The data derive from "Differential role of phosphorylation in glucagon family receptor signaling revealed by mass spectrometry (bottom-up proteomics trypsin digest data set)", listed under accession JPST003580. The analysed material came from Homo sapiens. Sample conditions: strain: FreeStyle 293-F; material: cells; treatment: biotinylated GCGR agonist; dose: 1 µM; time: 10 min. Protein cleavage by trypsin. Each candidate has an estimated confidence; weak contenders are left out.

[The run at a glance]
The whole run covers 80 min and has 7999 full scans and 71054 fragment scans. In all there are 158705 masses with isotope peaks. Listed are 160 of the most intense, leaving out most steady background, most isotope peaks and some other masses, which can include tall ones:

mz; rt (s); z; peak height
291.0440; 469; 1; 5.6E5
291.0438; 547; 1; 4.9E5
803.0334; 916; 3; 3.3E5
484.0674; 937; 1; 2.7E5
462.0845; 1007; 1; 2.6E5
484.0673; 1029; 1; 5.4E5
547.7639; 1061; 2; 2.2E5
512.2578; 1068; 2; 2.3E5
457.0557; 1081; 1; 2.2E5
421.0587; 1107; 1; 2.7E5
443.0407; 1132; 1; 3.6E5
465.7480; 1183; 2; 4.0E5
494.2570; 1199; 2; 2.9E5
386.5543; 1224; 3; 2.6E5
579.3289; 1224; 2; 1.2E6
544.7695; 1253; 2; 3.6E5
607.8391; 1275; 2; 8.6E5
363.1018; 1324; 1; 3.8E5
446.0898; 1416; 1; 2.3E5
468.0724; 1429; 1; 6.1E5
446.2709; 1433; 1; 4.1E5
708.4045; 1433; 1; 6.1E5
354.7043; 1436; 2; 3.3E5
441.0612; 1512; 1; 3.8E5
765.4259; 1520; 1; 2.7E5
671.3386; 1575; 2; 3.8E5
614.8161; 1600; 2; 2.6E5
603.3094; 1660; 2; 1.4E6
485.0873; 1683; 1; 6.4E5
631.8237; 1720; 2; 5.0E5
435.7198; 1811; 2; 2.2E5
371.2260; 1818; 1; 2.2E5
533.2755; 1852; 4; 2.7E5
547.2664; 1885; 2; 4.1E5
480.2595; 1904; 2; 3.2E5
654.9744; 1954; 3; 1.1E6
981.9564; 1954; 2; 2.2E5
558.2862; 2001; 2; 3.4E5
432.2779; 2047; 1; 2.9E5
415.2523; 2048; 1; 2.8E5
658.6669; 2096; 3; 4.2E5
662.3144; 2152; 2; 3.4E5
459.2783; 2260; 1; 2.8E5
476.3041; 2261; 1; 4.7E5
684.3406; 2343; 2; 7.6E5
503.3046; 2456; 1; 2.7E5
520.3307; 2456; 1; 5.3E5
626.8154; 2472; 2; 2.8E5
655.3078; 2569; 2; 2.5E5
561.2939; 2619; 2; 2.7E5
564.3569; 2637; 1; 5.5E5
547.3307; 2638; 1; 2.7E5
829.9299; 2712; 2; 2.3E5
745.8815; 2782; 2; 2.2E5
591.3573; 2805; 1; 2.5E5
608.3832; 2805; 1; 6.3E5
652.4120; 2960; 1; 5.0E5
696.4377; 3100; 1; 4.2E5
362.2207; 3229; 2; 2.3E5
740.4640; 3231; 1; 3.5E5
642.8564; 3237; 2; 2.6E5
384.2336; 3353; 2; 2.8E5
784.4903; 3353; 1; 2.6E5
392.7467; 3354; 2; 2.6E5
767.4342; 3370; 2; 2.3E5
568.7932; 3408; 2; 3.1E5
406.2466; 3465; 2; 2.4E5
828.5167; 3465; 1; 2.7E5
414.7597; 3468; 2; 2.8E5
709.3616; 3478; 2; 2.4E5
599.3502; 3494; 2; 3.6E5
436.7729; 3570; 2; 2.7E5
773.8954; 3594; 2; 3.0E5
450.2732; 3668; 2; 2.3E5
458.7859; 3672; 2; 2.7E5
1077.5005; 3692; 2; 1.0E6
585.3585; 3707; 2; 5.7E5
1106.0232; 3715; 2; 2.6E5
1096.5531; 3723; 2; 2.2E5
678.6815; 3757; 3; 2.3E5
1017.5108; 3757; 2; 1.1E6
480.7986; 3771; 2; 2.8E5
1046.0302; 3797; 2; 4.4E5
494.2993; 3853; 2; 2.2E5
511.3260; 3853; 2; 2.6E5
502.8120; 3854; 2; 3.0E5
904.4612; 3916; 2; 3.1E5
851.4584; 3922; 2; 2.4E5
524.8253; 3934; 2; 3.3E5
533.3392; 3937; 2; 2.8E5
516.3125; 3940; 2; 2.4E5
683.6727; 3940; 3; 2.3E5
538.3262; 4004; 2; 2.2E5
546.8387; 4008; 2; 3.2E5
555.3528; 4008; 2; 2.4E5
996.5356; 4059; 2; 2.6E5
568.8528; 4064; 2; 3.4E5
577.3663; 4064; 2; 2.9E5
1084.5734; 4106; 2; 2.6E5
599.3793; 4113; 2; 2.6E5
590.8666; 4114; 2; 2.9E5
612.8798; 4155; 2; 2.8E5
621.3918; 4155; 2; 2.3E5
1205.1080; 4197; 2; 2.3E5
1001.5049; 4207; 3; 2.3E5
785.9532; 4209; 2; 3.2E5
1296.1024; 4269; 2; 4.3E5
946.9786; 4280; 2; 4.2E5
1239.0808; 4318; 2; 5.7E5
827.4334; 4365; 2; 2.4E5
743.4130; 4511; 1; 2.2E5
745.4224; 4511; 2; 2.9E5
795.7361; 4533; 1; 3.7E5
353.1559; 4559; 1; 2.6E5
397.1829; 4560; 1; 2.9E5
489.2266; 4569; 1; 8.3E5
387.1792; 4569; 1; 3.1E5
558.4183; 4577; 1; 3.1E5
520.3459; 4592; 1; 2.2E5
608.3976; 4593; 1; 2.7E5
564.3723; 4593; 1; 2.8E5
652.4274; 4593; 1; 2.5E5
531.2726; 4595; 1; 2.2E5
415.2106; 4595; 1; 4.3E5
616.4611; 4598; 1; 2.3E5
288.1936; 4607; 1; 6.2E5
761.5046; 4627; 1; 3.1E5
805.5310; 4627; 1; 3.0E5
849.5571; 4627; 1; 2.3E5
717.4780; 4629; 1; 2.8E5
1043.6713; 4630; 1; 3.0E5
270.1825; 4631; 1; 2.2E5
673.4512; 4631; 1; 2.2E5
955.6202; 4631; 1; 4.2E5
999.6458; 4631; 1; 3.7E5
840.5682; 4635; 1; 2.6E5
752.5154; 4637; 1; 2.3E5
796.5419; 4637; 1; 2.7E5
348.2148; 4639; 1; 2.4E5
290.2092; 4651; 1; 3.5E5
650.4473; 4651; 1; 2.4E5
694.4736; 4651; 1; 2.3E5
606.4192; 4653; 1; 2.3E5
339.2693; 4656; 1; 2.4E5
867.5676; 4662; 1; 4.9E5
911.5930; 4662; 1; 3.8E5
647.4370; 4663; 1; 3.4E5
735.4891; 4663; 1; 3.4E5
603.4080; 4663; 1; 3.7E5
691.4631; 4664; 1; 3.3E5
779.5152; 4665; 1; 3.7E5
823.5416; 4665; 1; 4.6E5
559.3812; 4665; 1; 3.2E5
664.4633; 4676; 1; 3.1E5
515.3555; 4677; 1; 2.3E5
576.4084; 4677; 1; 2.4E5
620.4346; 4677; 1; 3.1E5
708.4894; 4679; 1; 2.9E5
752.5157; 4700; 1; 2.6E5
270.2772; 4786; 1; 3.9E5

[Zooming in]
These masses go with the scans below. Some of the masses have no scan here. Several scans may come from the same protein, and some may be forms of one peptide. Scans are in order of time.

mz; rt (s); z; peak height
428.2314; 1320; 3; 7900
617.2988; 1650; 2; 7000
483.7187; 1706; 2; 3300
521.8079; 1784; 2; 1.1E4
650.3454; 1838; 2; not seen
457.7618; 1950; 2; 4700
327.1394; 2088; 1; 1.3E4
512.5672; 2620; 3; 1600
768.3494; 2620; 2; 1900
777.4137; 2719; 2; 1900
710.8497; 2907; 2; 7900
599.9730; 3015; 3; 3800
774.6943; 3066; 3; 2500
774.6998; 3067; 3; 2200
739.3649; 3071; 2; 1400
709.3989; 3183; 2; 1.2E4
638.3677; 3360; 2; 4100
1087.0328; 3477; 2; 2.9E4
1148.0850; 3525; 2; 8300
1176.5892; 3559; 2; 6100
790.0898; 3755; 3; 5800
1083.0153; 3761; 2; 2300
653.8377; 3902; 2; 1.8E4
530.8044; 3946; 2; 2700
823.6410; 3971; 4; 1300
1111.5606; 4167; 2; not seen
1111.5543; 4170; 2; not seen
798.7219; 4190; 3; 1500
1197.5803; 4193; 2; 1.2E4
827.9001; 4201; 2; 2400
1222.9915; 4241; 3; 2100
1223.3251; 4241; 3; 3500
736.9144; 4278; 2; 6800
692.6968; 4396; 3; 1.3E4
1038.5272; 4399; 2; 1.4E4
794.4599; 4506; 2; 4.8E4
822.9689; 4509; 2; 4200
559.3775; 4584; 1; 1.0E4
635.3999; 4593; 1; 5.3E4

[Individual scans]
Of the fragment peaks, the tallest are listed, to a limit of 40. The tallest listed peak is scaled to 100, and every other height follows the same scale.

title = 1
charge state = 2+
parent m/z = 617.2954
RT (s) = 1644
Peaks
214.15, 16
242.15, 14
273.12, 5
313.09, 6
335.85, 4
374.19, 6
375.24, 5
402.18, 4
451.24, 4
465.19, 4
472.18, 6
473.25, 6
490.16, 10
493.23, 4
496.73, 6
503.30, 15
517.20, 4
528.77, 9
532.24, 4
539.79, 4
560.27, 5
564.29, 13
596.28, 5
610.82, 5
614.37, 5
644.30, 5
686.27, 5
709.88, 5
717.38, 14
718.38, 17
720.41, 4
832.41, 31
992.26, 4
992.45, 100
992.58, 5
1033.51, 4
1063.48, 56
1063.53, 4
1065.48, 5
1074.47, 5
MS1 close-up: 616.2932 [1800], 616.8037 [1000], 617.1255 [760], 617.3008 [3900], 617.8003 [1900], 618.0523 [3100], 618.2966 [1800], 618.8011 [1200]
Peak identities: 375.24: y(3) +VTR; 503.30: y(4) +Q; 717.38: y(6) +VD; 832.41: y(7) +D; 992.45: y(8) +C(cam); 496.73: y(8)^2; 1063.48: y(9) +A; 532.24: y(9)^2; 242.15: b(2) +(cam)-LA; 402.18: b(3) +C(cam); 517.20: b(4) +D; 214.15: a(2); 374.19: a(3); 490.16: internal C(cam)DVD
Candidate peptides:
#1 (cam)-LAC(cam)DVDQVTR (0.85)
#2 other (0.15)
From: DNA-dependent protein kinase catalytic subunit (PRKDC, P78527)

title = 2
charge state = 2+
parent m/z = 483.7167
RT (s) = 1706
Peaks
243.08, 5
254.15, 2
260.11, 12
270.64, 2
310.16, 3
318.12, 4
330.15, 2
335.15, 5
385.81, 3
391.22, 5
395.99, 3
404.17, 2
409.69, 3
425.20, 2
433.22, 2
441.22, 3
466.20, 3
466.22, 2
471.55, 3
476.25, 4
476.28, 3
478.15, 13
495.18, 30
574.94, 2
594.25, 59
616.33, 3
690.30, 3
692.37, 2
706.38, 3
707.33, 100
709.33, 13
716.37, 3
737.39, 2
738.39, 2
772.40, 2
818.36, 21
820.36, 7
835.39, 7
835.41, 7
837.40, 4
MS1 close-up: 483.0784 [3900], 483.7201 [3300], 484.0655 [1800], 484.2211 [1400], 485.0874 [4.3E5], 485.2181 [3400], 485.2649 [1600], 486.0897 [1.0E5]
Peak identities: 335.15: y(2) +C(cam)R; 495.18: y(3) +C(cam); 594.25: y(4) +V; 707.33: y(5) +L; 835.39: y(6) +Q; 260.11: b(2) +MQ; 318.12: y(2)-NH3; 478.15: y(3)-NH3; 690.30: y(5)-NH3; 818.36: y(6)-NH3; 243.08: b(2)-NH3
Candidate peptides:
#1 MQLVC(cam)C(cam)R (0.99)
From: DNA-dependent protein kinase catalytic subunit (PRKDC, P78527)

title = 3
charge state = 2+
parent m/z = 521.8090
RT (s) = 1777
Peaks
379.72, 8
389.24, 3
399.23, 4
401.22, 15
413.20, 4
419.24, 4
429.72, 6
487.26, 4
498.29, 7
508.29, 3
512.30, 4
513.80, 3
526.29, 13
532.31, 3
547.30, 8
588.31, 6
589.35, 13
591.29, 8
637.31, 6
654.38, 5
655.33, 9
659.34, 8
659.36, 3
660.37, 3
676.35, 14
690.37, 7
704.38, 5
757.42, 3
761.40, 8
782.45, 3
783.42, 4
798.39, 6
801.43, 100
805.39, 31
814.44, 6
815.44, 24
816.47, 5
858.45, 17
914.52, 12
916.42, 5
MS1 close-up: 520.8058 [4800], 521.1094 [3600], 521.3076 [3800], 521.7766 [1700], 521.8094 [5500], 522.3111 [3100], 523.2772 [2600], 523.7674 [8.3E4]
Peak identities: 389.24: y(3) +LEK; 589.35: y(5) +TV; 704.38: y(6) +D; 801.43: y(7) +P; 401.22: y(7)^2; 914.52: y(8) +I; 654.38: b(6); 783.42: y(7)-H2O; 413.20: internal PDTV; 526.29: internal PDTVL; 655.33: internal PDTVLE
Candidate peptides:
#1 KIPDTVLEK (0.99)
From: DNA-dependent protein kinase catalytic subunit (PRKDC, P78527)

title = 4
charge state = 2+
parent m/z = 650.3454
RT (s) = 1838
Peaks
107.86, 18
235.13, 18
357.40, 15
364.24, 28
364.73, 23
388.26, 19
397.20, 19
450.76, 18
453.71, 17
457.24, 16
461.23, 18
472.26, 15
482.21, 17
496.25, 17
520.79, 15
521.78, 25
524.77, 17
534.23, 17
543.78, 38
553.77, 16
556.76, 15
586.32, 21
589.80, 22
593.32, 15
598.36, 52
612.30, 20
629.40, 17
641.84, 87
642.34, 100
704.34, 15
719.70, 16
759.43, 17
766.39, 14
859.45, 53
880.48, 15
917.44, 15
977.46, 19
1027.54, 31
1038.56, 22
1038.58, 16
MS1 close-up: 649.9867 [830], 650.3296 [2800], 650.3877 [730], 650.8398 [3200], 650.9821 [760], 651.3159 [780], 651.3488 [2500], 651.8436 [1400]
Peak identities: 388.26: y(3) +LQK; 629.40: y(5) +IQ; 1038.58: y(9); 593.32: y(10)^2 +F; 534.23: b(5); 641.84: parent-NH3^2; 642.34: parent-NH3^2 isotope
Candidate peptides:
#1 NFASNHIQLQK (0.98)
From: Cytoplasmic polyadenylation element-binding protein 4 (CPEB4, Q17RY0)

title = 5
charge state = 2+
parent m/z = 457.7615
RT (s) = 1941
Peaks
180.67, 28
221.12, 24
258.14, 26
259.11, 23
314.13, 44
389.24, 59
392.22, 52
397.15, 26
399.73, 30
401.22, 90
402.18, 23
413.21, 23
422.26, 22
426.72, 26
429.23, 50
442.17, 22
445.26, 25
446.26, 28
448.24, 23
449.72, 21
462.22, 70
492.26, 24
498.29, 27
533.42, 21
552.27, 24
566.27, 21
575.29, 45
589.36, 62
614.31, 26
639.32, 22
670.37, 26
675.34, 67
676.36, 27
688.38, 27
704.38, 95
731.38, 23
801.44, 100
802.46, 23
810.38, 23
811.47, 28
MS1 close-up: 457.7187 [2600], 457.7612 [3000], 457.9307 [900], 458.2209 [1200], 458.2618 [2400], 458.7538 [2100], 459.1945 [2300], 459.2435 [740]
Against scan 3, the neutral mass is about 128.09 Da lighter. Recurring here: that scan's y(3), y(5), y(6), y(7) and y(7)^2.
Peak identities: 389.24: y(3) +LEK; 589.36: y(5) +TV; 704.38: y(6) +D; 801.44: y(7) +P; 401.22: y(7)^2; 258.14: y(2)-H2O; 392.22: y(7)-H2O^2; 314.13: internal PDT; 429.23: internal DTVL
Candidate peptides:
#1 IPDTVLEK (0.98)
From: DNA-dependent protein kinase catalytic subunit (PRKDC, P78527)

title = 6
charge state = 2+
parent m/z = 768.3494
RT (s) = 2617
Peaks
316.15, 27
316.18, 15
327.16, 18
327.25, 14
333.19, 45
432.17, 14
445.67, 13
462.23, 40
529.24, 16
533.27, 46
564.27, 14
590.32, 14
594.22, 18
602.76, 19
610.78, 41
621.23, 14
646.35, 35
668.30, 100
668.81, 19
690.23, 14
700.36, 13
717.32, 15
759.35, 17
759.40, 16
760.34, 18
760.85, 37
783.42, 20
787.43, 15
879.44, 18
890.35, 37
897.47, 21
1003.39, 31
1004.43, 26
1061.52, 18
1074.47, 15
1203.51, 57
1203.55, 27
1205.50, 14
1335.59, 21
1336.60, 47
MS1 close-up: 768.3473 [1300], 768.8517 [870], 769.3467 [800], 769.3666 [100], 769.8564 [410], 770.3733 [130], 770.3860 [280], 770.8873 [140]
Peak identities: 333.19: y(2) +WK; 462.23: y(3) +E; 533.27: y(4) +A; 646.35: y(5) +L; 783.42: y(6) +H; 897.47: y(7) +N; 610.78: y(9)^2 +C(cam)Y; 1335.59: y(10) +D; 668.30: y(10)^2; 316.15: b(3) +SLD; 890.35: b(7); 445.67: b(7)^2; 1074.47: b(9) +LA; 1203.51: b(10) +E; 879.44: y(7)-H2O; 621.23: b(5)-H2O; 759.35: parent-H2O^2
Candidate peptides:
#1 SLDC(cam)YNHLAEWK (0.99)
From: DNA-dependent protein kinase catalytic subunit (PRKDC, P78527)

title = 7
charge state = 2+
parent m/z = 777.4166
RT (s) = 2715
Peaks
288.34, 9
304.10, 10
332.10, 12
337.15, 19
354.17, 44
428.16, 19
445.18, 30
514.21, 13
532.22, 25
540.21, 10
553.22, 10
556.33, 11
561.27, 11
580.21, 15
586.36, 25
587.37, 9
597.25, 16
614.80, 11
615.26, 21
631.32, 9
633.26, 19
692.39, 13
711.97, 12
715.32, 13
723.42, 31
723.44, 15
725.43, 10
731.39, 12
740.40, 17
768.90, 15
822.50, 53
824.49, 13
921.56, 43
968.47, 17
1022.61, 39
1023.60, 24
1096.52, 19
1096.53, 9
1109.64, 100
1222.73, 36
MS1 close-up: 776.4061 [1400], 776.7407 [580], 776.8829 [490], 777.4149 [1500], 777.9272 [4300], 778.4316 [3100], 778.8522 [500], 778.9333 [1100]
Peak identities: 586.36: y(5); 723.42: y(6) +H; 822.50: y(7) +V; 921.56: y(8) +V; 1022.61: y(9) +T; 1109.64: y(10) +S; 1222.73: y(11) +I; 332.10: b(2) +(cam)-NC(cam); 445.18: b(3) +I; 532.22: b(4) +S; 633.26: b(5) +T; 968.47: b(8) +VVH; 1096.52: b(9) +Q; 428.16: b(3)-NH3; 514.21: b(4)-H2O; 615.26: b(5)-H2O; 715.32: b(6)-NH3; 304.10: a(2); 768.90: parent-NH3^2
Candidate peptides:
#1 (cam)-NC(cam)ISTVVHQGLIR (0.85)
#2 other (0.15)
From: DNA-dependent protein kinase catalytic subunit (PRKDC, P78527)

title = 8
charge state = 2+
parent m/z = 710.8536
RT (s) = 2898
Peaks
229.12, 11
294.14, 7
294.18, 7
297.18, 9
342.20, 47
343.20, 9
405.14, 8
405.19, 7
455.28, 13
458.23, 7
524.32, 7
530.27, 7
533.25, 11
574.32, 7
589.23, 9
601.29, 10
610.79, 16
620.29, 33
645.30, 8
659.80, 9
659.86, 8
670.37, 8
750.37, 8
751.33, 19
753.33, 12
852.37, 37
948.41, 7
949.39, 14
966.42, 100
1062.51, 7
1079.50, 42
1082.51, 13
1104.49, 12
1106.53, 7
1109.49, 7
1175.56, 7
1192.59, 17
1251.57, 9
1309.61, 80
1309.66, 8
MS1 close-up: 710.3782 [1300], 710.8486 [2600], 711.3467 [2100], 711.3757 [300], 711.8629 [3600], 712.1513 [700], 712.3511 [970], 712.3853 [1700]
Peak identities: 405.19: y(3) +EEK; 533.25: y(4) +Q; 620.29: y(5) +S; 751.33: y(6) +M; 852.37: y(7) +T; 966.42: y(8) +N; 1079.50: y(9) +L; 1192.59: y(10) +L; 229.12: b(2) +DL; 342.20: b(3) +L; 455.28: b(4) +L; 670.37: b(6) +NT; 948.41: y(8)-H2O; 949.39: y(8)-NH3; 1175.56: y(10)-NH3
Candidate peptides:
#1 DLLLNTMSQEEK (0.99)
From: DNA-dependent protein kinase catalytic subunit (PRKDC, P78527)

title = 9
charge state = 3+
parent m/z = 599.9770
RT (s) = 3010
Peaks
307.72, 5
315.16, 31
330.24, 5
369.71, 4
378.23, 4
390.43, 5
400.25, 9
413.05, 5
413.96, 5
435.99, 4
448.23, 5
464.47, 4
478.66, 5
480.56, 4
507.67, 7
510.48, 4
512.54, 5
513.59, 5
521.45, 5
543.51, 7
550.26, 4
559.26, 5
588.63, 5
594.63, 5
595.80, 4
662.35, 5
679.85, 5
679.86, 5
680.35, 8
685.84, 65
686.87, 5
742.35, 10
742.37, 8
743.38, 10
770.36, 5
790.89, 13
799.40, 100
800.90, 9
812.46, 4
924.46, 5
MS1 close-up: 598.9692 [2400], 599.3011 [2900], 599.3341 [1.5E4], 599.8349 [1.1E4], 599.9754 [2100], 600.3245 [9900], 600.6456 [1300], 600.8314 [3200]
Peak identities: 662.35: y(5); 559.26: y(9)^2; 685.84: y(11)^2 +PR; 742.37: y(12)^2 +L; 799.40: y(13)^2 +N; 315.16: b(3) +SIN; 550.26: y(9)-H2O^2; 790.89: y(13)-NH3^2
Candidate peptides:
#1 SINLPRPDNETLWDK (0.90)
From: Phosphorylase b kinase regulatory subunit beta (PHKB, Q93100)

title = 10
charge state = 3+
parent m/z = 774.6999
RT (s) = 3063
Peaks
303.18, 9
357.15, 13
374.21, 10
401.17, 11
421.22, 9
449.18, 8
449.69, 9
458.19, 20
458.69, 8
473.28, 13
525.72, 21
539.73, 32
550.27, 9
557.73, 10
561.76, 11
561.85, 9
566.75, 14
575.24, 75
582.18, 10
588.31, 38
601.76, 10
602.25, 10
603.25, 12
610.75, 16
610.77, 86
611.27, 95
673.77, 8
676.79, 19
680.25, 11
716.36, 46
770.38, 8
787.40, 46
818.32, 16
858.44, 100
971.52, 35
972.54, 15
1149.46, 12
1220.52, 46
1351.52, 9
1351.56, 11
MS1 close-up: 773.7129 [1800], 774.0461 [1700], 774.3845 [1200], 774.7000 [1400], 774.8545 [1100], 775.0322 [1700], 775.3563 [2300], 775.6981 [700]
Peak identities: 303.18: y(2) +QR; 374.21: y(3) +A; 473.28: y(4) +V; 588.31: y(5) +D; 716.36: y(6) +Q; 787.40: y(7) +A; 858.44: y(8) +A; 971.52: y(9) +L; 818.32: b(7); 458.19: b(8)^2 +P; 539.73: b(9)^2 +Y; 575.24: b(10)^2 +A; 1220.52: b(11) +A; 610.77: b(11)^2; 1351.56: b(12) +M; 770.38: y(7)-NH3; 357.15: b(6)-H2O^2; 449.69: b(8)-NH3^2; 601.76: b(11)-H2O^2; 602.25: b(11)-NH3^2; 401.17: internal ESSP; 611.27: b(11)^2 isotope
Candidate peptides:
#1 (cam)-ADRDESSPYAAMLAAQDVAQR (0.65)
#2 other (0.35)
From: Small ribosomal subunit protein uS11 (RPS14, P62263), if the peptide is right

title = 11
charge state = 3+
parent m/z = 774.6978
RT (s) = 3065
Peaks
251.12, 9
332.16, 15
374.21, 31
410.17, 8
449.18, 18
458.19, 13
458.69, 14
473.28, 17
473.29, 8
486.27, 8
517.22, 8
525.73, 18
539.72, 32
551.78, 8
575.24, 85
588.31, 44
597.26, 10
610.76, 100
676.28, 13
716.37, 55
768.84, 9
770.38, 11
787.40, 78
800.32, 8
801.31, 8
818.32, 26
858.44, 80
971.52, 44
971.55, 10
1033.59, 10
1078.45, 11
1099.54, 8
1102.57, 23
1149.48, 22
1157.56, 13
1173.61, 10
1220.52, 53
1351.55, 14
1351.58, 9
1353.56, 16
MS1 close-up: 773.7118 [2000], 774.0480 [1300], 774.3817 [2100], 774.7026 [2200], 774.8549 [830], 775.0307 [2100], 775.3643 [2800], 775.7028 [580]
Peak identities: 374.21: y(3) +AQR; 473.28: y(4) +V; 588.31: y(5) +D; 716.37: y(6) +Q; 787.40: y(7) +A; 858.44: y(8) +A; 971.52: y(9) +L; 486.27: y(9)^2; 1102.57: y(10) +M; 551.78: y(10)^2; 1173.61: y(11) +A; 818.32: b(7); 458.19: b(8)^2 +P; 1078.45: b(9) +Y; 539.72: b(9)^2; 1149.48: b(10) +A; 575.24: b(10)^2; 1220.52: b(11) +A; 610.76: b(11)^2; 1351.55: b(12) +M; 676.28: b(12)^2; 770.38: y(7)-NH3; 800.32: b(7)-H2O; 449.18: b(8)-H2O^2; 458.69: b(8)^2 isotope; 801.31: b(7)-H2O isotope
Candidate peptides:
#1 (cam)-ADRDESSPYAAMLAAQDVAQR (0.50)
#2 ADRD(cam)ESSPYAAMLAAQDVAQR (0.10)
#3 AD(cam)RDESSPYAAMLAAQDVAQR (0.10)
#4 other (0.30)
From: Small ribosomal subunit protein uS11 (RPS14, P62263), if the peptide is right

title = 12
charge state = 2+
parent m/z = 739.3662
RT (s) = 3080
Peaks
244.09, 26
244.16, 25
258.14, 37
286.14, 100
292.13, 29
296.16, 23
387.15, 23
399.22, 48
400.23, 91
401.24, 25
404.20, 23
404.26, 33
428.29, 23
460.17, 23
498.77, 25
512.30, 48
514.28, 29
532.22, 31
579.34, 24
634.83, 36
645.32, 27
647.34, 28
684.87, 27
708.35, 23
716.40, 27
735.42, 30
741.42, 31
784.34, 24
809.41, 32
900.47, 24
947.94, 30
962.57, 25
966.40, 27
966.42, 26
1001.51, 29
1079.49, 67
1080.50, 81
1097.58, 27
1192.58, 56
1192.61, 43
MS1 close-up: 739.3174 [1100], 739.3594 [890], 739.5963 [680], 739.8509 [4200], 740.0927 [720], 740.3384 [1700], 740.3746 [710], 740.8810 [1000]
Peak identities: 966.42: y(8); 1079.49: y(9) +L; 1192.58: y(10) +L; 286.14: b(2) +(cam)-DL; 399.22: b(3) +L; 512.30: b(4) +L; 258.14: a(2); 387.15: internal QEE; 1080.50: y(9) isotope
Candidate peptides:
#1 (cam)-DLLLNTMSQEEK (0.40)
#2 other (0.60)
From: DNA-dependent protein kinase catalytic subunit (PRKDC, P78527), if the peptide is right

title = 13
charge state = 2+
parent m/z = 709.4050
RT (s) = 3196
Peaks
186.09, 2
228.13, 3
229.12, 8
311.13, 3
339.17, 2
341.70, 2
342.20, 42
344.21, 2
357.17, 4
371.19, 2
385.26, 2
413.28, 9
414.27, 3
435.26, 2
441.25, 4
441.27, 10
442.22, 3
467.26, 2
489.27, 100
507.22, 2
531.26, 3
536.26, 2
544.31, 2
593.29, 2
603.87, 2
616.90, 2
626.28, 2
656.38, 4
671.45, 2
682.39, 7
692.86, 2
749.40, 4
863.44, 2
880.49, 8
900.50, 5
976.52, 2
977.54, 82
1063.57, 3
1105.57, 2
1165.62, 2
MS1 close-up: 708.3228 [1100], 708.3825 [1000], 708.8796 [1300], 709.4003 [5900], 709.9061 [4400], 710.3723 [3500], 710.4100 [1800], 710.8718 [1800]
Peak identities: 385.26: y(3) +IPR; 682.39: y(6) +PAE; 341.70: y(6)^2; 880.49: y(8) +PT; 977.54: y(9) +P; 489.27: y(9)^2; 229.12: b(2) +VE; 342.20: b(3) +L; 441.27: b(4) +V; 413.28: a(4); 593.29: internal PPTPAE
Candidate peptides:
#1 VELVPPTPAEIPR (0.99)
From: ATP synthase F(0) complex subunit g, mitochondrial (ATP5MG, O75964) (or a close relative)

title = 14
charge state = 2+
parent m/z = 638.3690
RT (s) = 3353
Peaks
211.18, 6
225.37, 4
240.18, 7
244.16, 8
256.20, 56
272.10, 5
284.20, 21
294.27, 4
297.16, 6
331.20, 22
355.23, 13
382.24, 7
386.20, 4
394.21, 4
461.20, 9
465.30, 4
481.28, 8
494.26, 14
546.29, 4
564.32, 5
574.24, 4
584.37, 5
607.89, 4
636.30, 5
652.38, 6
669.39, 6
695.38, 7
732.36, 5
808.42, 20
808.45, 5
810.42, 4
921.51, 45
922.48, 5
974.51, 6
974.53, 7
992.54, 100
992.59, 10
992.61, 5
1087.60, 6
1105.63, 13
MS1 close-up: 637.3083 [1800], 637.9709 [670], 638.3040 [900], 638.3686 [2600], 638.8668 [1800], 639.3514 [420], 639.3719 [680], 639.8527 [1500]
Peak identities: 244.16: y(2) +PK; 331.20: y(3) +S; 494.26: y(4) +Y; 808.42: y(7) +NSL; 921.51: y(8) +L; 992.54: y(9) +A; 1105.63: y(10) +L; 284.20: b(2) +(cam)-LL; 355.23: b(3) +A; 669.39: b(6) +LNS; 974.53: y(9)-H2O; 1087.60: y(10)-H2O; 256.20: a(2); 386.20: internal ALNS
Candidate peptides:
#1 (cam)-LLALNSLYSPK (0.85)
#2 other (0.15)
From: DNA-dependent protein kinase catalytic subunit (PRKDC, P78527)

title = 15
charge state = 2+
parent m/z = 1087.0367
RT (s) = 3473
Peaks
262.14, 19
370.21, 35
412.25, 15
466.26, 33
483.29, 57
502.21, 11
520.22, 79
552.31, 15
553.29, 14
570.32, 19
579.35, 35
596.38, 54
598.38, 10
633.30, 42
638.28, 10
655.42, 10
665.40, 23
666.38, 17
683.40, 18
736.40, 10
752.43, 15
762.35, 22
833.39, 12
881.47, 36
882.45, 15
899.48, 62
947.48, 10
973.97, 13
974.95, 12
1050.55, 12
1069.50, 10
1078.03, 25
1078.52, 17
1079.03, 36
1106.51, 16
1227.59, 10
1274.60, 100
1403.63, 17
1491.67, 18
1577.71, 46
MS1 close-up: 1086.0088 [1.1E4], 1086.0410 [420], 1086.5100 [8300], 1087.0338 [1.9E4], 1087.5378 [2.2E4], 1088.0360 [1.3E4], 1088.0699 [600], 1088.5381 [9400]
Peak identities: 262.14: y(2) +DK; 520.22: y(4) +EE; 633.30: y(5) +I; 762.35: y(6) +E; 833.39: y(7) +A; 1106.51: y(9) +C(cam)L; 1274.60: y(11) +PA; 1403.63: y(12) +E; 1577.71: y(14) +SS; 973.97: y(18)^2; 412.25: b(4); 483.29: b(5) +A; 596.38: b(6) +L; 683.40: b(7) +S; 899.48: b(9) +SE; 1227.59: b(12) +PAC(cam); 502.21: y(4)-H2O; 466.26: b(5)-NH3; 579.35: b(6)-NH3; 665.40: b(7)-H2O; 666.38: b(7)-NH3; 752.43: b(8)-H2O; 881.47: b(9)-H2O; 882.45: b(9)-NH3; 1050.55: b(11)-NH3; 1078.03: parent-H2O^2; 1078.52: parent-NH3^2; 370.21: internal IANA; 1079.03: parent-NH3^2 isotope
Candidate peptides:
#1 IIANALSSEPAC(cam)LAEIEEDK (0.99)
From: DNA-dependent protein kinase catalytic subunit (PRKDC, P78527)

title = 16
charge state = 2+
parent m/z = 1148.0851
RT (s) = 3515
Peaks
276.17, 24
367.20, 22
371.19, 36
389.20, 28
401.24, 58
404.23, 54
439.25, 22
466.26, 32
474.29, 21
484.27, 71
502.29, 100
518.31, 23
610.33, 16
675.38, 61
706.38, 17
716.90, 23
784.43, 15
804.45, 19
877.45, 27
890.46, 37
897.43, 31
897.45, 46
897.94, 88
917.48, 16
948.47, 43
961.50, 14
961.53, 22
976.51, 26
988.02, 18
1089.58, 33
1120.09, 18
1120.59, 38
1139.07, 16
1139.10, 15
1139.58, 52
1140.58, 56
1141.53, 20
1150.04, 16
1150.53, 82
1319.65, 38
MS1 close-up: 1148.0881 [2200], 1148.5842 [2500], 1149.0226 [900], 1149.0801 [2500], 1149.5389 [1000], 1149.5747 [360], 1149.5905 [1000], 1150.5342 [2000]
Peak identities: 276.17: y(2) +TR; 404.23: y(3) +Q; 675.38: y(6) +GTL; 890.46: y(8) +SQ; 961.50: y(9) +A; 1089.58: y(10) +Q; 1319.65: y(12) +ET; 897.45: y(16)^2; 401.24: b(4); 502.29: b(5) +T; 877.45: b(8) +PMF; 976.51: b(9) +V; 484.27: b(5)-H2O; 474.29: a(5); 1139.07: parent-H2O^2; 1139.58: parent-NH3^2
Candidate peptides:
#1 STVLTPMFVETQASQGTLQTR (0.99)
From: DNA-dependent protein kinase catalytic subunit (PRKDC, P78527)

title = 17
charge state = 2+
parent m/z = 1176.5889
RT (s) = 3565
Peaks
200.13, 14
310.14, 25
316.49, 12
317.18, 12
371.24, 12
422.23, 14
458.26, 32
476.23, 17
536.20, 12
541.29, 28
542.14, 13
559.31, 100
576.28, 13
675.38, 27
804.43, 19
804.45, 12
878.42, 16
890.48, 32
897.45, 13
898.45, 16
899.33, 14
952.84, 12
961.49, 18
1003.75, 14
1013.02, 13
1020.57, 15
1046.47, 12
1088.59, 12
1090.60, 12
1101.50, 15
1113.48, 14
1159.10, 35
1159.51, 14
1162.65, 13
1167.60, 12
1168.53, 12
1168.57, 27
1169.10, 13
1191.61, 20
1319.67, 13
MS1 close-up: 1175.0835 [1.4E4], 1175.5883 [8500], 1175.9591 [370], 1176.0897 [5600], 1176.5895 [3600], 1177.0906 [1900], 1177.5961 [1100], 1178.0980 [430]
Peak identities: 675.38: y(6); 890.48: y(8) +SQ; 961.49: y(9) +A; 1319.67: y(12) +ETQ; 897.45: y(16)^2; 458.26: b(4); 559.31: b(5) +T; 541.29: b(5)-H2O; 317.18: a(3); 1167.60: parent-H2O^2
Candidate peptides:
#1 (cam)-STVLTPMFVETQASQGTLQTR (0.40)
#2 other (0.60)
From: DNA-dependent protein kinase catalytic subunit (PRKDC, P78527), if the peptide is right

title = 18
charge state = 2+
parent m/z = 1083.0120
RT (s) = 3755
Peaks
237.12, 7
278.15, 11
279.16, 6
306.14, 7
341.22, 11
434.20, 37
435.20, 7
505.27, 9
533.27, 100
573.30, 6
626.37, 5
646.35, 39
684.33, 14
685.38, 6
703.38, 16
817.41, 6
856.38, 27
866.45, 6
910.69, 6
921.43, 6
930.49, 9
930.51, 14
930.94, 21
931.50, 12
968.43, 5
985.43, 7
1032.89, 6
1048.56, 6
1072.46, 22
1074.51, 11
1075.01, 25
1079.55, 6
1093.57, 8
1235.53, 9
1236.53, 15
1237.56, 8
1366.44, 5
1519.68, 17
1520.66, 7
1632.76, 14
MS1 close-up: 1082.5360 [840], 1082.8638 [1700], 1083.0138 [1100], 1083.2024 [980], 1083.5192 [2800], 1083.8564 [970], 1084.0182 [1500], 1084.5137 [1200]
Peak identities: 684.33: y(5); 856.38: y(7) +GD; 985.43: y(8) +E; 1072.46: y(9) +S; 1235.53: y(10) +Y; 1519.68: y(13) +GNL; 1632.76: y(14) +L; 306.14: b(2) +(cam)-TF; 434.20: b(3) +Q; 533.27: b(4) +V; 646.35: b(5) +L; 703.38: b(6) +G; 817.41: b(7) +N; 930.51: b(8) +L; 1093.57: b(9) +Y; 921.43: y(16)-H2O^2; 685.38: b(6)-H2O; 278.15: a(2); 505.27: a(4); 1074.51: parent-NH3^2; 341.22: internal QVL; 1075.01: parent-NH3^2 isotope
Candidate peptides:
#1 (cam)-TFQVLGNLYSEGDC(cam)TYLK (0.75)
#2 other (0.25)
From: Methylcrotonoyl-CoA carboxylase subunit alpha, mitochondrial (MCCC1, Q96RQ3), if the peptide is right

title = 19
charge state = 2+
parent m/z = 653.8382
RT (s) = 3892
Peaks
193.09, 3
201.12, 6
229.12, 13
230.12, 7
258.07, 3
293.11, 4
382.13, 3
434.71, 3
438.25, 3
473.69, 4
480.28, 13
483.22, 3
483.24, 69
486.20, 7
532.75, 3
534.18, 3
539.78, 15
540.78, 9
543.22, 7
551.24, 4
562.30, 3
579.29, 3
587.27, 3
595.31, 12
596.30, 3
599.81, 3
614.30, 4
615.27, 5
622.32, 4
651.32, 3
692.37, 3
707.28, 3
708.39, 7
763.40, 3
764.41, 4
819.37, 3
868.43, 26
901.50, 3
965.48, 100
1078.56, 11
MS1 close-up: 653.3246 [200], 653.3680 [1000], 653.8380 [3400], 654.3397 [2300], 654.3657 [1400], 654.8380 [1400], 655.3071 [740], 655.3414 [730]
Peak identities: 480.28: y(4); 595.31: y(5) +D; 708.39: y(6) +L; 868.43: y(7) +C(cam); 434.71: y(7)^2; 965.48: y(8) +P; 483.24: y(8)^2; 1078.56: y(9) +L; 539.78: y(9)^2; 229.12: b(2) +DI; 201.12: a(2); 486.20: internal PC(cam)LD; 543.22: internal PC(cam)LDG
Candidate peptides:
#1 DILPC(cam)LDGYLK (0.99)
From: DNA-dependent protein kinase catalytic subunit (PRKDC, P78527)

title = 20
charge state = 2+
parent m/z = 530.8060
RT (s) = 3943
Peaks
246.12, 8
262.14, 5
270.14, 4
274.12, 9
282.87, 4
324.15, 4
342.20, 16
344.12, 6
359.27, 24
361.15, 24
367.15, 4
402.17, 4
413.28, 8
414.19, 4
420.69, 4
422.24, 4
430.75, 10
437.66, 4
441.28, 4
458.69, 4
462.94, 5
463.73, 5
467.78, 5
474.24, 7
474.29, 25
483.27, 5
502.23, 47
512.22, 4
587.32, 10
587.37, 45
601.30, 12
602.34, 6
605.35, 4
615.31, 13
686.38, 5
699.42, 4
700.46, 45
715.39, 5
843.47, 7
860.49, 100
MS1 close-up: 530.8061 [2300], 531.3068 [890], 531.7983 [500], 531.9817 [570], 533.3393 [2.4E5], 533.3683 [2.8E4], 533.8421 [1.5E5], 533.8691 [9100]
Peak identities: 359.27: y(3) +LVK; 474.29: y(4) +D; 587.37: y(5) +L; 700.46: y(6) +L; 860.49: y(7) +C(cam); 430.75: y(7)^2; 361.15: b(3) +SLC(cam); 474.24: b(4) +L; 587.32: b(5) +L; 843.47: y(7)-NH3; 422.24: y(7)-NH3^2; 274.12: internal LC(cam); 342.20: internal LLD; 502.23: internal C(cam)LLD
Candidate peptides:
#1 SLC(cam)LLDLVK (0.99)
From: DNA-dependent protein kinase catalytic subunit (PRKDC, P78527)

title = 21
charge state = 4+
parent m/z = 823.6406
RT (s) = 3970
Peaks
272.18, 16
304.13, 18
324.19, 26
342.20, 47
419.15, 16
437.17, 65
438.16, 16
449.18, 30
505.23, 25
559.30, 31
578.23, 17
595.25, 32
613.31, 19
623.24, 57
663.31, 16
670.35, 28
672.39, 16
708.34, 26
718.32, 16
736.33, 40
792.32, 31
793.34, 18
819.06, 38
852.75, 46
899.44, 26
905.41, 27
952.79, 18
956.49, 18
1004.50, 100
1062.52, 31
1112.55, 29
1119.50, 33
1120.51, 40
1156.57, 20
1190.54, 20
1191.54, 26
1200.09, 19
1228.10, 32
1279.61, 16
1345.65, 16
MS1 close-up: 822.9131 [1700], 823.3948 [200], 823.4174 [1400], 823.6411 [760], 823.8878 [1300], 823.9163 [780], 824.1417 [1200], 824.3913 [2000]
Peak identities: 559.30: y(4); 672.39: y(5) +L; 1345.65: y(12); 899.44: y(16)^2; 1004.50: y(18)^2 +PL; 1112.55: y(20)^2 +TD; 1228.10: y(23)^2 +GSS; 819.06: y(23)^3; 852.75: y(24)^3 +T; 437.17: b(4); 623.24: b(5) +W; 736.33: b(6) +L; 304.13: b(3)-H2O; 419.15: b(4)-H2O; 718.32: b(6)-H2O; 595.25: a(5); 708.34: a(6); 449.18: internal FDW
Candidate peptides:
#1 SSFDWLTGSSTDPLVDHTSPSSDSLLFAH(cam)K (0.35)
#2 other (0.65)
From: DNA-dependent protein kinase catalytic subunit (PRKDC, P78527), if the peptide is right

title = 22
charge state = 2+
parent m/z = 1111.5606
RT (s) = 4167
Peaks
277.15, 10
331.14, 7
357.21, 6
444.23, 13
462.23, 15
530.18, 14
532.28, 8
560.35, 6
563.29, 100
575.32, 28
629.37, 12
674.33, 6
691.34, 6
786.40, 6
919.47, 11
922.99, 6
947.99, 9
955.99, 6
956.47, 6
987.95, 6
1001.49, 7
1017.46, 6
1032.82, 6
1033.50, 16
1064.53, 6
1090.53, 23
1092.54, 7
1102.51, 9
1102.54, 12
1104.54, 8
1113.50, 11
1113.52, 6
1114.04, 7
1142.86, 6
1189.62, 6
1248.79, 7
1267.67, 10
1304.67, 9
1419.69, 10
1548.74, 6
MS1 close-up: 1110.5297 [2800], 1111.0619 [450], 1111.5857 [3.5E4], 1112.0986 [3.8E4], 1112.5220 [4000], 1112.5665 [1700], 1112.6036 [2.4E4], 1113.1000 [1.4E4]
Peak identities: 563.29: y(4); 691.34: y(5) +Q; 919.47: y(7) +ID; 1033.50: y(8) +N; 1090.53: y(9) +G; 1304.67: y(11) +TL; 1419.69: y(12) +D; 1548.74: y(13) +E; 462.23: b(4); 575.32: b(5) +L; 1189.62: b(11); 674.33: y(5)-NH3; 331.14: b(3)-H2O; 444.23: b(4)-H2O; 786.40: b(7)-NH3; 1001.49: b(9)-H2O; 1102.54: parent-H2O^2
Candidate peptides:
#1 NFSLLVEDTLGNIDQPQYR (0.99)
From: Phosphorylase b kinase regulatory subunit beta (PHKB, Q93100)

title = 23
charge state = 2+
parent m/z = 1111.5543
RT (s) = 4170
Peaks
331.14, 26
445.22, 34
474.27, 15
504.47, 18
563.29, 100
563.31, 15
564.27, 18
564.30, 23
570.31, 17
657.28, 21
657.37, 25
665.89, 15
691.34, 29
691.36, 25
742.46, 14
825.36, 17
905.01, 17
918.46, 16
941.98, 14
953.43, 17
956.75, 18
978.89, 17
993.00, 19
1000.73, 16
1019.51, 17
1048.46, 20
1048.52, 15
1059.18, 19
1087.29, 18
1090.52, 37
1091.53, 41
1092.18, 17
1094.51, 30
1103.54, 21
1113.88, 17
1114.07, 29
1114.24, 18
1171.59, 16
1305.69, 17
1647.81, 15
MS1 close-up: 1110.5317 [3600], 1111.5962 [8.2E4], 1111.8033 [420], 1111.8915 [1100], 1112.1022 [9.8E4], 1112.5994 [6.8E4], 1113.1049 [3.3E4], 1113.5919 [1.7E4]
Peak identities: 563.29: y(4); 691.36: y(5) +Q; 1090.52: y(9); 1647.81: y(14); 918.46: b(8); 1019.51: b(9) +T; 331.14: b(3)-H2O; 657.37: b(6)-NH3; 1171.59: b(11)-H2O; 1091.53: y(9) isotope
Candidate peptides:
#1 NFSLLVEDTLGNIDQPQYR (0.90)
From: Phosphorylase b kinase regulatory subunit beta (PHKB, Q93100)

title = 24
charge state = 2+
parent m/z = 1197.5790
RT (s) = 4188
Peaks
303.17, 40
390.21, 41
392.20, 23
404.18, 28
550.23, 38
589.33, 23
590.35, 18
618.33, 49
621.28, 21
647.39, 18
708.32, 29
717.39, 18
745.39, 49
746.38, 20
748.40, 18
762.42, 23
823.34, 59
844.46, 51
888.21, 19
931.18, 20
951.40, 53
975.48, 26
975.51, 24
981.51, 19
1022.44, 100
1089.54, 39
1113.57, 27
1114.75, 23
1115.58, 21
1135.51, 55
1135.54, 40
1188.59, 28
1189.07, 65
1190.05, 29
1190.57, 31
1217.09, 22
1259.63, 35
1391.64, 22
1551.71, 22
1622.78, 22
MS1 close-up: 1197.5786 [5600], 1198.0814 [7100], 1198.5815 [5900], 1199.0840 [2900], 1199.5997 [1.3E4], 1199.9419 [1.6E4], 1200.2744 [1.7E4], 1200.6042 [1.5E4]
Peak identities: 303.17: y(2) +QR; 390.21: y(3) +S; 550.23: y(4) +C(cam); 621.28: y(5) +A; 708.32: y(6) +S; 823.34: y(7) +D; 951.40: y(8) +Q; 1022.44: y(9) +A; 1135.51: y(10) +L; 745.39: b(6); 844.46: b(7) +V; 975.51: b(8) +M; 1089.54: b(9) +N; 1259.63: b(11) +GI; 717.39: a(6); 1188.59: parent-H2O^2; 1189.07: parent-NH3^2
Candidate peptides:
#1 VEQLFQVMNGILAQDSAC(cam)SQR (0.99)
From: DNA-dependent protein kinase catalytic subunit (PRKDC, P78527)

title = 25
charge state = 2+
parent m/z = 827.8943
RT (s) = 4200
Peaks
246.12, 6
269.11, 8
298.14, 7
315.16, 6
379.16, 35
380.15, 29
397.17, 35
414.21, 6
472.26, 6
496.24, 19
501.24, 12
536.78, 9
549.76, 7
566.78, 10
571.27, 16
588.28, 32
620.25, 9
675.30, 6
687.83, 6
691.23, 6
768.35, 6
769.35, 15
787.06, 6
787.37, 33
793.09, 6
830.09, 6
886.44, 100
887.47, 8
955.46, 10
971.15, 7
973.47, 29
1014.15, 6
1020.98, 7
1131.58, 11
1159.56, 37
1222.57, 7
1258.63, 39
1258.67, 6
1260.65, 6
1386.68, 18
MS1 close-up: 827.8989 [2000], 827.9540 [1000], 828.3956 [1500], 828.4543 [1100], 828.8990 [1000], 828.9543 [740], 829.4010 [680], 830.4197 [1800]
Peak identities: 269.11: y(2) +SY; 397.17: y(3) +Q; 496.24: y(4) +V; 769.35: y(6) +SW; 787.37: b(6); 886.44: b(7) +V; 973.47: b(8) +S; 1159.56: b(9) +W; 1258.63: b(10) +V; 1386.68: b(11) +Q; 379.16: y(3)-H2O; 380.15: y(3)-NH3; 955.46: b(8)-H2O; 571.27: b(9)-H2O^2; 315.16: internal VQS; 414.21: internal WVQ; 472.26: internal VSWV
Candidate peptides:
#1 TRDDWLVSWVQSY (0.99)
From: DNA-dependent protein kinase catalytic subunit (PRKDC, P78527)

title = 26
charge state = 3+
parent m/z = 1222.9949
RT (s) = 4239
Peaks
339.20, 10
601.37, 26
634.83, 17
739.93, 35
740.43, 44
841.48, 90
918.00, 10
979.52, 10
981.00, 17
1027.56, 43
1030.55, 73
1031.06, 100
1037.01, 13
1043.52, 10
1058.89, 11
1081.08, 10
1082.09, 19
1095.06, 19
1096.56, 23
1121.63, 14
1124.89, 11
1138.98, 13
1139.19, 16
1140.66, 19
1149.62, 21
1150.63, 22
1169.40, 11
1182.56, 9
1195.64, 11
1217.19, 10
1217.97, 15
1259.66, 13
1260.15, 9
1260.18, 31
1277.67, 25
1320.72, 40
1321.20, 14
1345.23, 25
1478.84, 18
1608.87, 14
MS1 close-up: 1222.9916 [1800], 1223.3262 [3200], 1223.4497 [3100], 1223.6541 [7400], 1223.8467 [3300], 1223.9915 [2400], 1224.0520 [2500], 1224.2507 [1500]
Peak identities: 841.48: y(7); 1027.56: y(8) +W; 1140.66: y(9) +I; 1478.84: y(12) +PIQ; 739.93: y(12)^2; 918.00: y(15)^2 +QVE; 1030.55: y(17)^2 +PQ; 1081.08: y(18)^2 +T; 1195.64: y(20)^2 +TQ; 1259.66: y(21)^2 +Q; 601.37: b(5); 979.52: b(8) +NTY; 1149.62: b(10) +GI; 1277.67: b(11) +Q; 1121.63: a(10); 339.20: internal PIQ; 740.43: y(12)^2 isotope; 1150.63: b(10) isotope
Candidate peptides:
#1 LQVFLNTYGIQTQTPQQVEPIQIWPQQELVK (0.90)
From: Phosphorylase b kinase regulatory subunit beta (PHKB, Q93100)

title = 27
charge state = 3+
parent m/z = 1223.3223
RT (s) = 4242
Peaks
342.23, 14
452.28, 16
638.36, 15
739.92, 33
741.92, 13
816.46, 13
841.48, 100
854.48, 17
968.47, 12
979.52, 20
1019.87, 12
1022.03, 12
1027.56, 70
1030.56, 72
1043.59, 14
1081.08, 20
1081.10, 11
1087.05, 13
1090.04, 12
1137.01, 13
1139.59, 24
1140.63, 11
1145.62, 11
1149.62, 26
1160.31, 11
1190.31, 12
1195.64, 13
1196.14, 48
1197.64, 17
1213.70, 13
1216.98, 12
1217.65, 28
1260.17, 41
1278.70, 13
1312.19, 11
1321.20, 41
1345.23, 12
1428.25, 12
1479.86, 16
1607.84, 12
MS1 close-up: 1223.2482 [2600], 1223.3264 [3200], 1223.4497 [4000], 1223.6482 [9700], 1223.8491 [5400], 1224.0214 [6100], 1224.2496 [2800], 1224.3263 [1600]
Peak identities: 841.48: y(7); 1027.56: y(8) +W; 1140.63: y(9) +I; 739.92: y(12)^2 +PIQ; 1030.56: y(17)^2; 1081.08: y(18)^2 +T; 1195.64: y(20)^2 +TQ; 816.46: b(7); 979.52: b(8) +Y; 1149.62: b(10) +GI; 1607.84: b(14); 1022.03: y(17)-NH3^2; 1216.98: parent-H2O^3; 452.28: internal PIQI; 638.36: internal PIQIW; 1196.14: y(20)^2 isotope
Candidate peptides:
#1 LQVFLNTYGIQTQTPQQVEPIQIWPQQELVK as its M+1 isotope (0.85)
#2 other (0.15)
From: Phosphorylase b kinase regulatory subunit beta (PHKB, Q93100)

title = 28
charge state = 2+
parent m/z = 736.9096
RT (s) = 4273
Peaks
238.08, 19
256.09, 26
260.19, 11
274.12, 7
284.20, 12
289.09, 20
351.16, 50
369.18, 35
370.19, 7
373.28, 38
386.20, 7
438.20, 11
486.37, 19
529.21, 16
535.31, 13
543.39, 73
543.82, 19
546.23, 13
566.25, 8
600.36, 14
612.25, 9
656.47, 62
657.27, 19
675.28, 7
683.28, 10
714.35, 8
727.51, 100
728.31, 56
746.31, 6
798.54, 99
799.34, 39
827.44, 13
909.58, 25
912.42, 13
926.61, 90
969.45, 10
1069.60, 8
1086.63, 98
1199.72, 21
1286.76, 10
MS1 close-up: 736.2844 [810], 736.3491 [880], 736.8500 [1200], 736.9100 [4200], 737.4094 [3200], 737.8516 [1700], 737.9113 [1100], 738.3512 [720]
Peak identities: 260.19: y(2) +LK; 373.28: y(3) +I; 486.37: y(4) +L; 543.39: y(5) +G; 656.47: y(6) +L; 727.51: y(7) +A; 798.54: y(8) +A; 926.61: y(9) +Q; 1086.63: y(10) +C(cam); 543.82: y(10)^2; 1199.72: y(11) +L; 600.36: y(11)^2; 1286.76: y(12) +S; 675.28: b(5); 746.31: b(6) +A; 909.58: y(9)-NH3; 1069.60: y(10)-NH3; 535.31: y(10)-NH3^2; 256.09: b(2)-H2O; 369.18: b(3)-H2O; 529.21: b(4)-H2O; 657.27: b(5)-H2O; 728.31: b(6)-H2O; 799.34: b(7)-H2O; 912.42: b(8)-H2O; 969.45: b(9)-H2O; 284.20: internal LGL; 289.09: internal C(cam)Q
Candidate peptides:
#1 (cam)-ESLC(cam)QAALGLILK (0.80)
#2 E(cam)SLC(cam)QAALGLILK (0.10)
#3 other (0.10)
From: Methylcrotonoyl-CoA carboxylase subunit alpha, mitochondrial (MCCC1, Q96RQ3)

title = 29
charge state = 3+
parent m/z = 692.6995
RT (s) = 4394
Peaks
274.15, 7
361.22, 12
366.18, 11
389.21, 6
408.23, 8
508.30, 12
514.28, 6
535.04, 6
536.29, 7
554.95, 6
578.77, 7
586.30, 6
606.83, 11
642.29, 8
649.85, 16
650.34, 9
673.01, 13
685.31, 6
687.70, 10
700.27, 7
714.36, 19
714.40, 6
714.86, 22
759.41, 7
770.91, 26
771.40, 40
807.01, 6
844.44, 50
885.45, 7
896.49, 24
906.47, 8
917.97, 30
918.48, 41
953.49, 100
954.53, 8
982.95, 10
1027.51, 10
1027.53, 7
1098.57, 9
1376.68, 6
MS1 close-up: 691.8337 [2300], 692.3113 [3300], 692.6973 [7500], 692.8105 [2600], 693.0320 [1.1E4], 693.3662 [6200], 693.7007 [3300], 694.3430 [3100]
Peak identities: 759.41: y(7); 896.49: y(8) +H; 1027.53: y(9) +M; 1098.57: y(10) +A; 649.85: y(12)^2 +SI; 714.36: y(13)^2 +E; 770.91: y(14)^2 +L; 844.44: y(15)^2 +F; 917.97: y(16)^2 +F; 953.49: y(17)^2 +A; 389.21: b(4); 536.29: b(5) +F; 514.28: y(5)-NH3; 650.34: b(12)-H2O^2; 361.22: a(4); 508.30: a(5); 366.18: internal HDI; 714.86: y(13)^2 isotope; 918.48: y(16)^2 isotope
Candidate peptides:
#1 AVAFFLESIAMHDIIAAEK (0.99)
From: DNA-dependent protein kinase catalytic subunit (PRKDC, P78527)

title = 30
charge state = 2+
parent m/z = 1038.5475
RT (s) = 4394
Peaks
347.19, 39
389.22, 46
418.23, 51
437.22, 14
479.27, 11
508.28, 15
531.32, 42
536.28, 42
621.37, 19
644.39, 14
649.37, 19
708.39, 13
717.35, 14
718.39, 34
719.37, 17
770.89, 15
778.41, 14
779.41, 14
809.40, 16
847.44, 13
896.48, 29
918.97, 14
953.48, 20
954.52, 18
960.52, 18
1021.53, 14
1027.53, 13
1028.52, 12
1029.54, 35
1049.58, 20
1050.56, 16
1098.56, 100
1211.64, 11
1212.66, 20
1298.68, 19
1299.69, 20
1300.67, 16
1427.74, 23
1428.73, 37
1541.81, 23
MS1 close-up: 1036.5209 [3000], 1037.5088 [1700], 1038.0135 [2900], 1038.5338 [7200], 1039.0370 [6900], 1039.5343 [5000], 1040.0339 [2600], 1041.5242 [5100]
The same neutral mass as scan 29, at another charge and at about the same time. Recurring here: that scan's b(4), b(5), y(8), y(9), y(10) and y(17)^2.
Peak identities: 347.19: y(3) +AEK; 418.23: y(4) +A; 531.32: y(5) +I; 644.39: y(6) +I; 896.48: y(8) +HD; 1027.53: y(9) +M; 1098.56: y(10) +A; 1211.64: y(11) +I; 1298.68: y(12) +S; 1427.74: y(13) +E; 953.48: y(17)^2; 389.22: b(4); 536.28: b(5) +F; 649.37: b(6) +L; 778.41: b(7) +E; 1049.58: b(10) +SIA; 847.44: b(8)-H2O; 960.52: b(9)-H2O; 621.37: a(6); 1029.54: parent-H2O^2; 779.41: b(7) isotope; 1299.69: y(12) isotope; 1428.73: y(13) isotope
Candidate peptides:
#1 AVAFFLESIAMHDIIAAEK (0.99)
From: DNA-dependent protein kinase catalytic subunit (PRKDC, P78527)

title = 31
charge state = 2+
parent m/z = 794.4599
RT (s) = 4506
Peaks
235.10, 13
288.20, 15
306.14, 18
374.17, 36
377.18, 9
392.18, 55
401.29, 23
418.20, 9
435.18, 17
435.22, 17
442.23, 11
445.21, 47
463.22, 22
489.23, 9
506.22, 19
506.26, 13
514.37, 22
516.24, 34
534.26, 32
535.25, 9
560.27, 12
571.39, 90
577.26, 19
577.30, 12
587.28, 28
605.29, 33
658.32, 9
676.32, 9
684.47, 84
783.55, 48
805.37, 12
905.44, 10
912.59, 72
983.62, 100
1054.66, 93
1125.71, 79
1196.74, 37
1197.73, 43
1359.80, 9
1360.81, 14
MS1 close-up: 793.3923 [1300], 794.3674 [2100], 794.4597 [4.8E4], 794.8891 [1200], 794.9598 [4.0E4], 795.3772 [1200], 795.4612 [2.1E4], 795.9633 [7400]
Peak identities: 288.20: y(2) +LR; 401.29: y(3) +I; 514.37: y(4) +L; 571.39: y(5) +G; 684.47: y(6) +L; 783.55: y(7) +V; 912.59: y(8) +E; 983.62: y(9) +A; 1054.66: y(10) +A; 1125.71: y(11) +A; 1196.74: y(12) +A; 1359.80: y(13) +Y; 392.18: b(3) +EVY; 463.22: b(4) +A; 534.26: b(5) +A; 605.29: b(6) +A; 676.32: b(7) +A; 805.37: b(8) +E; 374.17: b(3)-H2O; 445.21: b(4)-H2O; 516.24: b(5)-H2O; 587.28: b(6)-H2O; 658.32: b(7)-H2O; 435.22: a(4); 506.26: a(5); 577.30: a(6); 377.18: internal YAAA; 1197.73: y(12) isotope; 1360.81: y(13) isotope
Candidate peptides:
#1 EVYAAAAEVLGLILR (0.99)
From: DNA-dependent protein kinase catalytic subunit (PRKDC, P78527)

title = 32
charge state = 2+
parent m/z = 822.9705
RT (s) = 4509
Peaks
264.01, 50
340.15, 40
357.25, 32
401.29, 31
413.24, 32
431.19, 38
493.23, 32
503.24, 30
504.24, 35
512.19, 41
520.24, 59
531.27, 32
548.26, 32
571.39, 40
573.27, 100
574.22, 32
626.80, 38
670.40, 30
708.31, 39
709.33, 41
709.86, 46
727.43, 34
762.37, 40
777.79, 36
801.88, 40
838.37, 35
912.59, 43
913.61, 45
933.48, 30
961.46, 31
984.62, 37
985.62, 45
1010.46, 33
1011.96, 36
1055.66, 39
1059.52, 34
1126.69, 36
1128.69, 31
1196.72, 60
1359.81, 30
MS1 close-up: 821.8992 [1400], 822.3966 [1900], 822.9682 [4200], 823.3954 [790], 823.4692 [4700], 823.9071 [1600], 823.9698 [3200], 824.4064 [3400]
Relative to scan 31, this peptide measures about 57.02 Da heavier. Shared peaks include scan 31's y(3), y(5), y(8), y(12) and y(13). Shifted by that mass: scan 31's b(4) to 520.24.
Peak identities: 401.29: y(3) +ILR; 571.39: y(5) +GL; 912.59: y(8) +EVL; 1196.72: y(12); 1359.81: y(13) +Y; 520.24: b(4); 961.46: b(9); 431.19: b(3)-H2O; 573.27: b(5)-H2O; 413.24: internal AEVL
Candidate peptides:
#1 (cam)-EVYAAAAEVLGLILR (0.75)
#2 other (0.25)
From: DNA-dependent protein kinase catalytic subunit (PRKDC, P78527), if the peptide is right

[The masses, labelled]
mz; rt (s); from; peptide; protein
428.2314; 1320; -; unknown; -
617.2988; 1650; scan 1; (cam)-LAC(cam)DVDQVTR; PRKDC
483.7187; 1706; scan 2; MQLVC(cam)C(cam)R; PRKDC
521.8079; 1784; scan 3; KIPDTVLEK; PRKDC
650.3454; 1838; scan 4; NFASNHIQLQK; CPEB4
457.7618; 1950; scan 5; IPDTVLEK; PRKDC
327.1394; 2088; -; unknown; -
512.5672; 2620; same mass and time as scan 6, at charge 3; SLDC(cam)YNHLAEWK; PRKDC
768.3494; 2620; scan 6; SLDC(cam)YNHLAEWK; PRKDC
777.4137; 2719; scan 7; (cam)-NC(cam)ISTVVHQGLIR; PRKDC
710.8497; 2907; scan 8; DLLLNTMSQEEK; PRKDC
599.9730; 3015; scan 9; SINLPRPDNETLWDK; PHKB
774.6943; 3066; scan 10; (cam)-ADRDESSPYAAMLAAQDVAQR (uncertain); RPS14, if the peptide is right
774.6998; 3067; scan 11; (cam)-ADRDESSPYAAMLAAQDVAQR (only a guess); RPS14, if the peptide is right
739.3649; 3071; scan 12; (cam)-DLLLNTMSQEEK (only a guess); PRKDC, if the peptide is right
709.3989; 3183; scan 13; VELVPPTPAEIPR; ATP5MG (or a close relative)
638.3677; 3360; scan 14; (cam)-LLALNSLYSPK; PRKDC
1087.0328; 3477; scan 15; IIANALSSEPAC(cam)LAEIEEDK; PRKDC
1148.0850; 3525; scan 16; STVLTPMFVETQASQGTLQTR; PRKDC
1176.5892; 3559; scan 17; (cam)-STVLTPMFVETQASQGTLQTR (only a guess); PRKDC, if the peptide is right
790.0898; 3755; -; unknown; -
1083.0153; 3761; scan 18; (cam)-TFQVLGNLYSEGDC(cam)TYLK (uncertain); MCCC1, if the peptide is right
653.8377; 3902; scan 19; DILPC(cam)LDGYLK; PRKDC
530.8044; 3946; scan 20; SLC(cam)LLDLVK; PRKDC
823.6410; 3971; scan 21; SSFDWLTGSSTDPLVDHTSPSSDSLLFAH(cam)K (only a guess); PRKDC, if the peptide is right
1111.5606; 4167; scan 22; NFSLLVEDTLGNIDQPQYR; PHKB
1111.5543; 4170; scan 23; NFSLLVEDTLGNIDQPQYR; PHKB
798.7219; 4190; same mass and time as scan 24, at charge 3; VEQLFQVMNGILAQDSAC(cam)SQR; PRKDC
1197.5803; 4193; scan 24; VEQLFQVMNGILAQDSAC(cam)SQR; PRKDC
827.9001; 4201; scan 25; TRDDWLVSWVQSY; PRKDC
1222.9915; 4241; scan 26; LQVFLNTYGIQTQTPQQVEPIQIWPQQELVK; PHKB
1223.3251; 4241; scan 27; LQVFLNTYGIQTQTPQQVEPIQIWPQQELVK as its M+1 isotope; PHKB
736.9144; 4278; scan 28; (cam)-ESLC(cam)QAALGLILK (site uncertain); MCCC1
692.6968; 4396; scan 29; AVAFFLESIAMHDIIAAEK; PRKDC
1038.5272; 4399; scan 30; AVAFFLESIAMHDIIAAEK; PRKDC
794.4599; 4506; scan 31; EVYAAAAEVLGLILR; PRKDC
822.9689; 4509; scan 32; (cam)-EVYAAAAEVLGLILR (uncertain); PRKDC, if the peptide is right
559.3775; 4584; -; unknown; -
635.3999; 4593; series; likely a PEG-type polymer or detergent, in a series with steps of C2H4O; -

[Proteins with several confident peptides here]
- Scans 1, 2, 3, 5, 6, 7, 8, 14, 15, 16, 19, 20, 24, 25, 29, 30 and 31: 16 peptides of DNA-dependent protein kinase catalytic subunit (PRKDC, P78527). These scans cover residues 165-173, 453-459, 477-489, 791-801, 972-981, 1162-1170, 1293-1311, 2314-2328, 2539-2549, 2599-2619, 2998-3009, 3268-3280, 3336-3355, 3764-3784 and 3814-3825 of its 4128 residues. Scans 12, 17, 21 and 32 may belong here too.
- Scans 9, 22, 23, 26 and 27: 3 peptides of Phosphorylase b kinase regulatory subunit beta (PHKB, Q93100). These scans cover residues 34-48, 506-536 and 978-996 of its 1093 residues.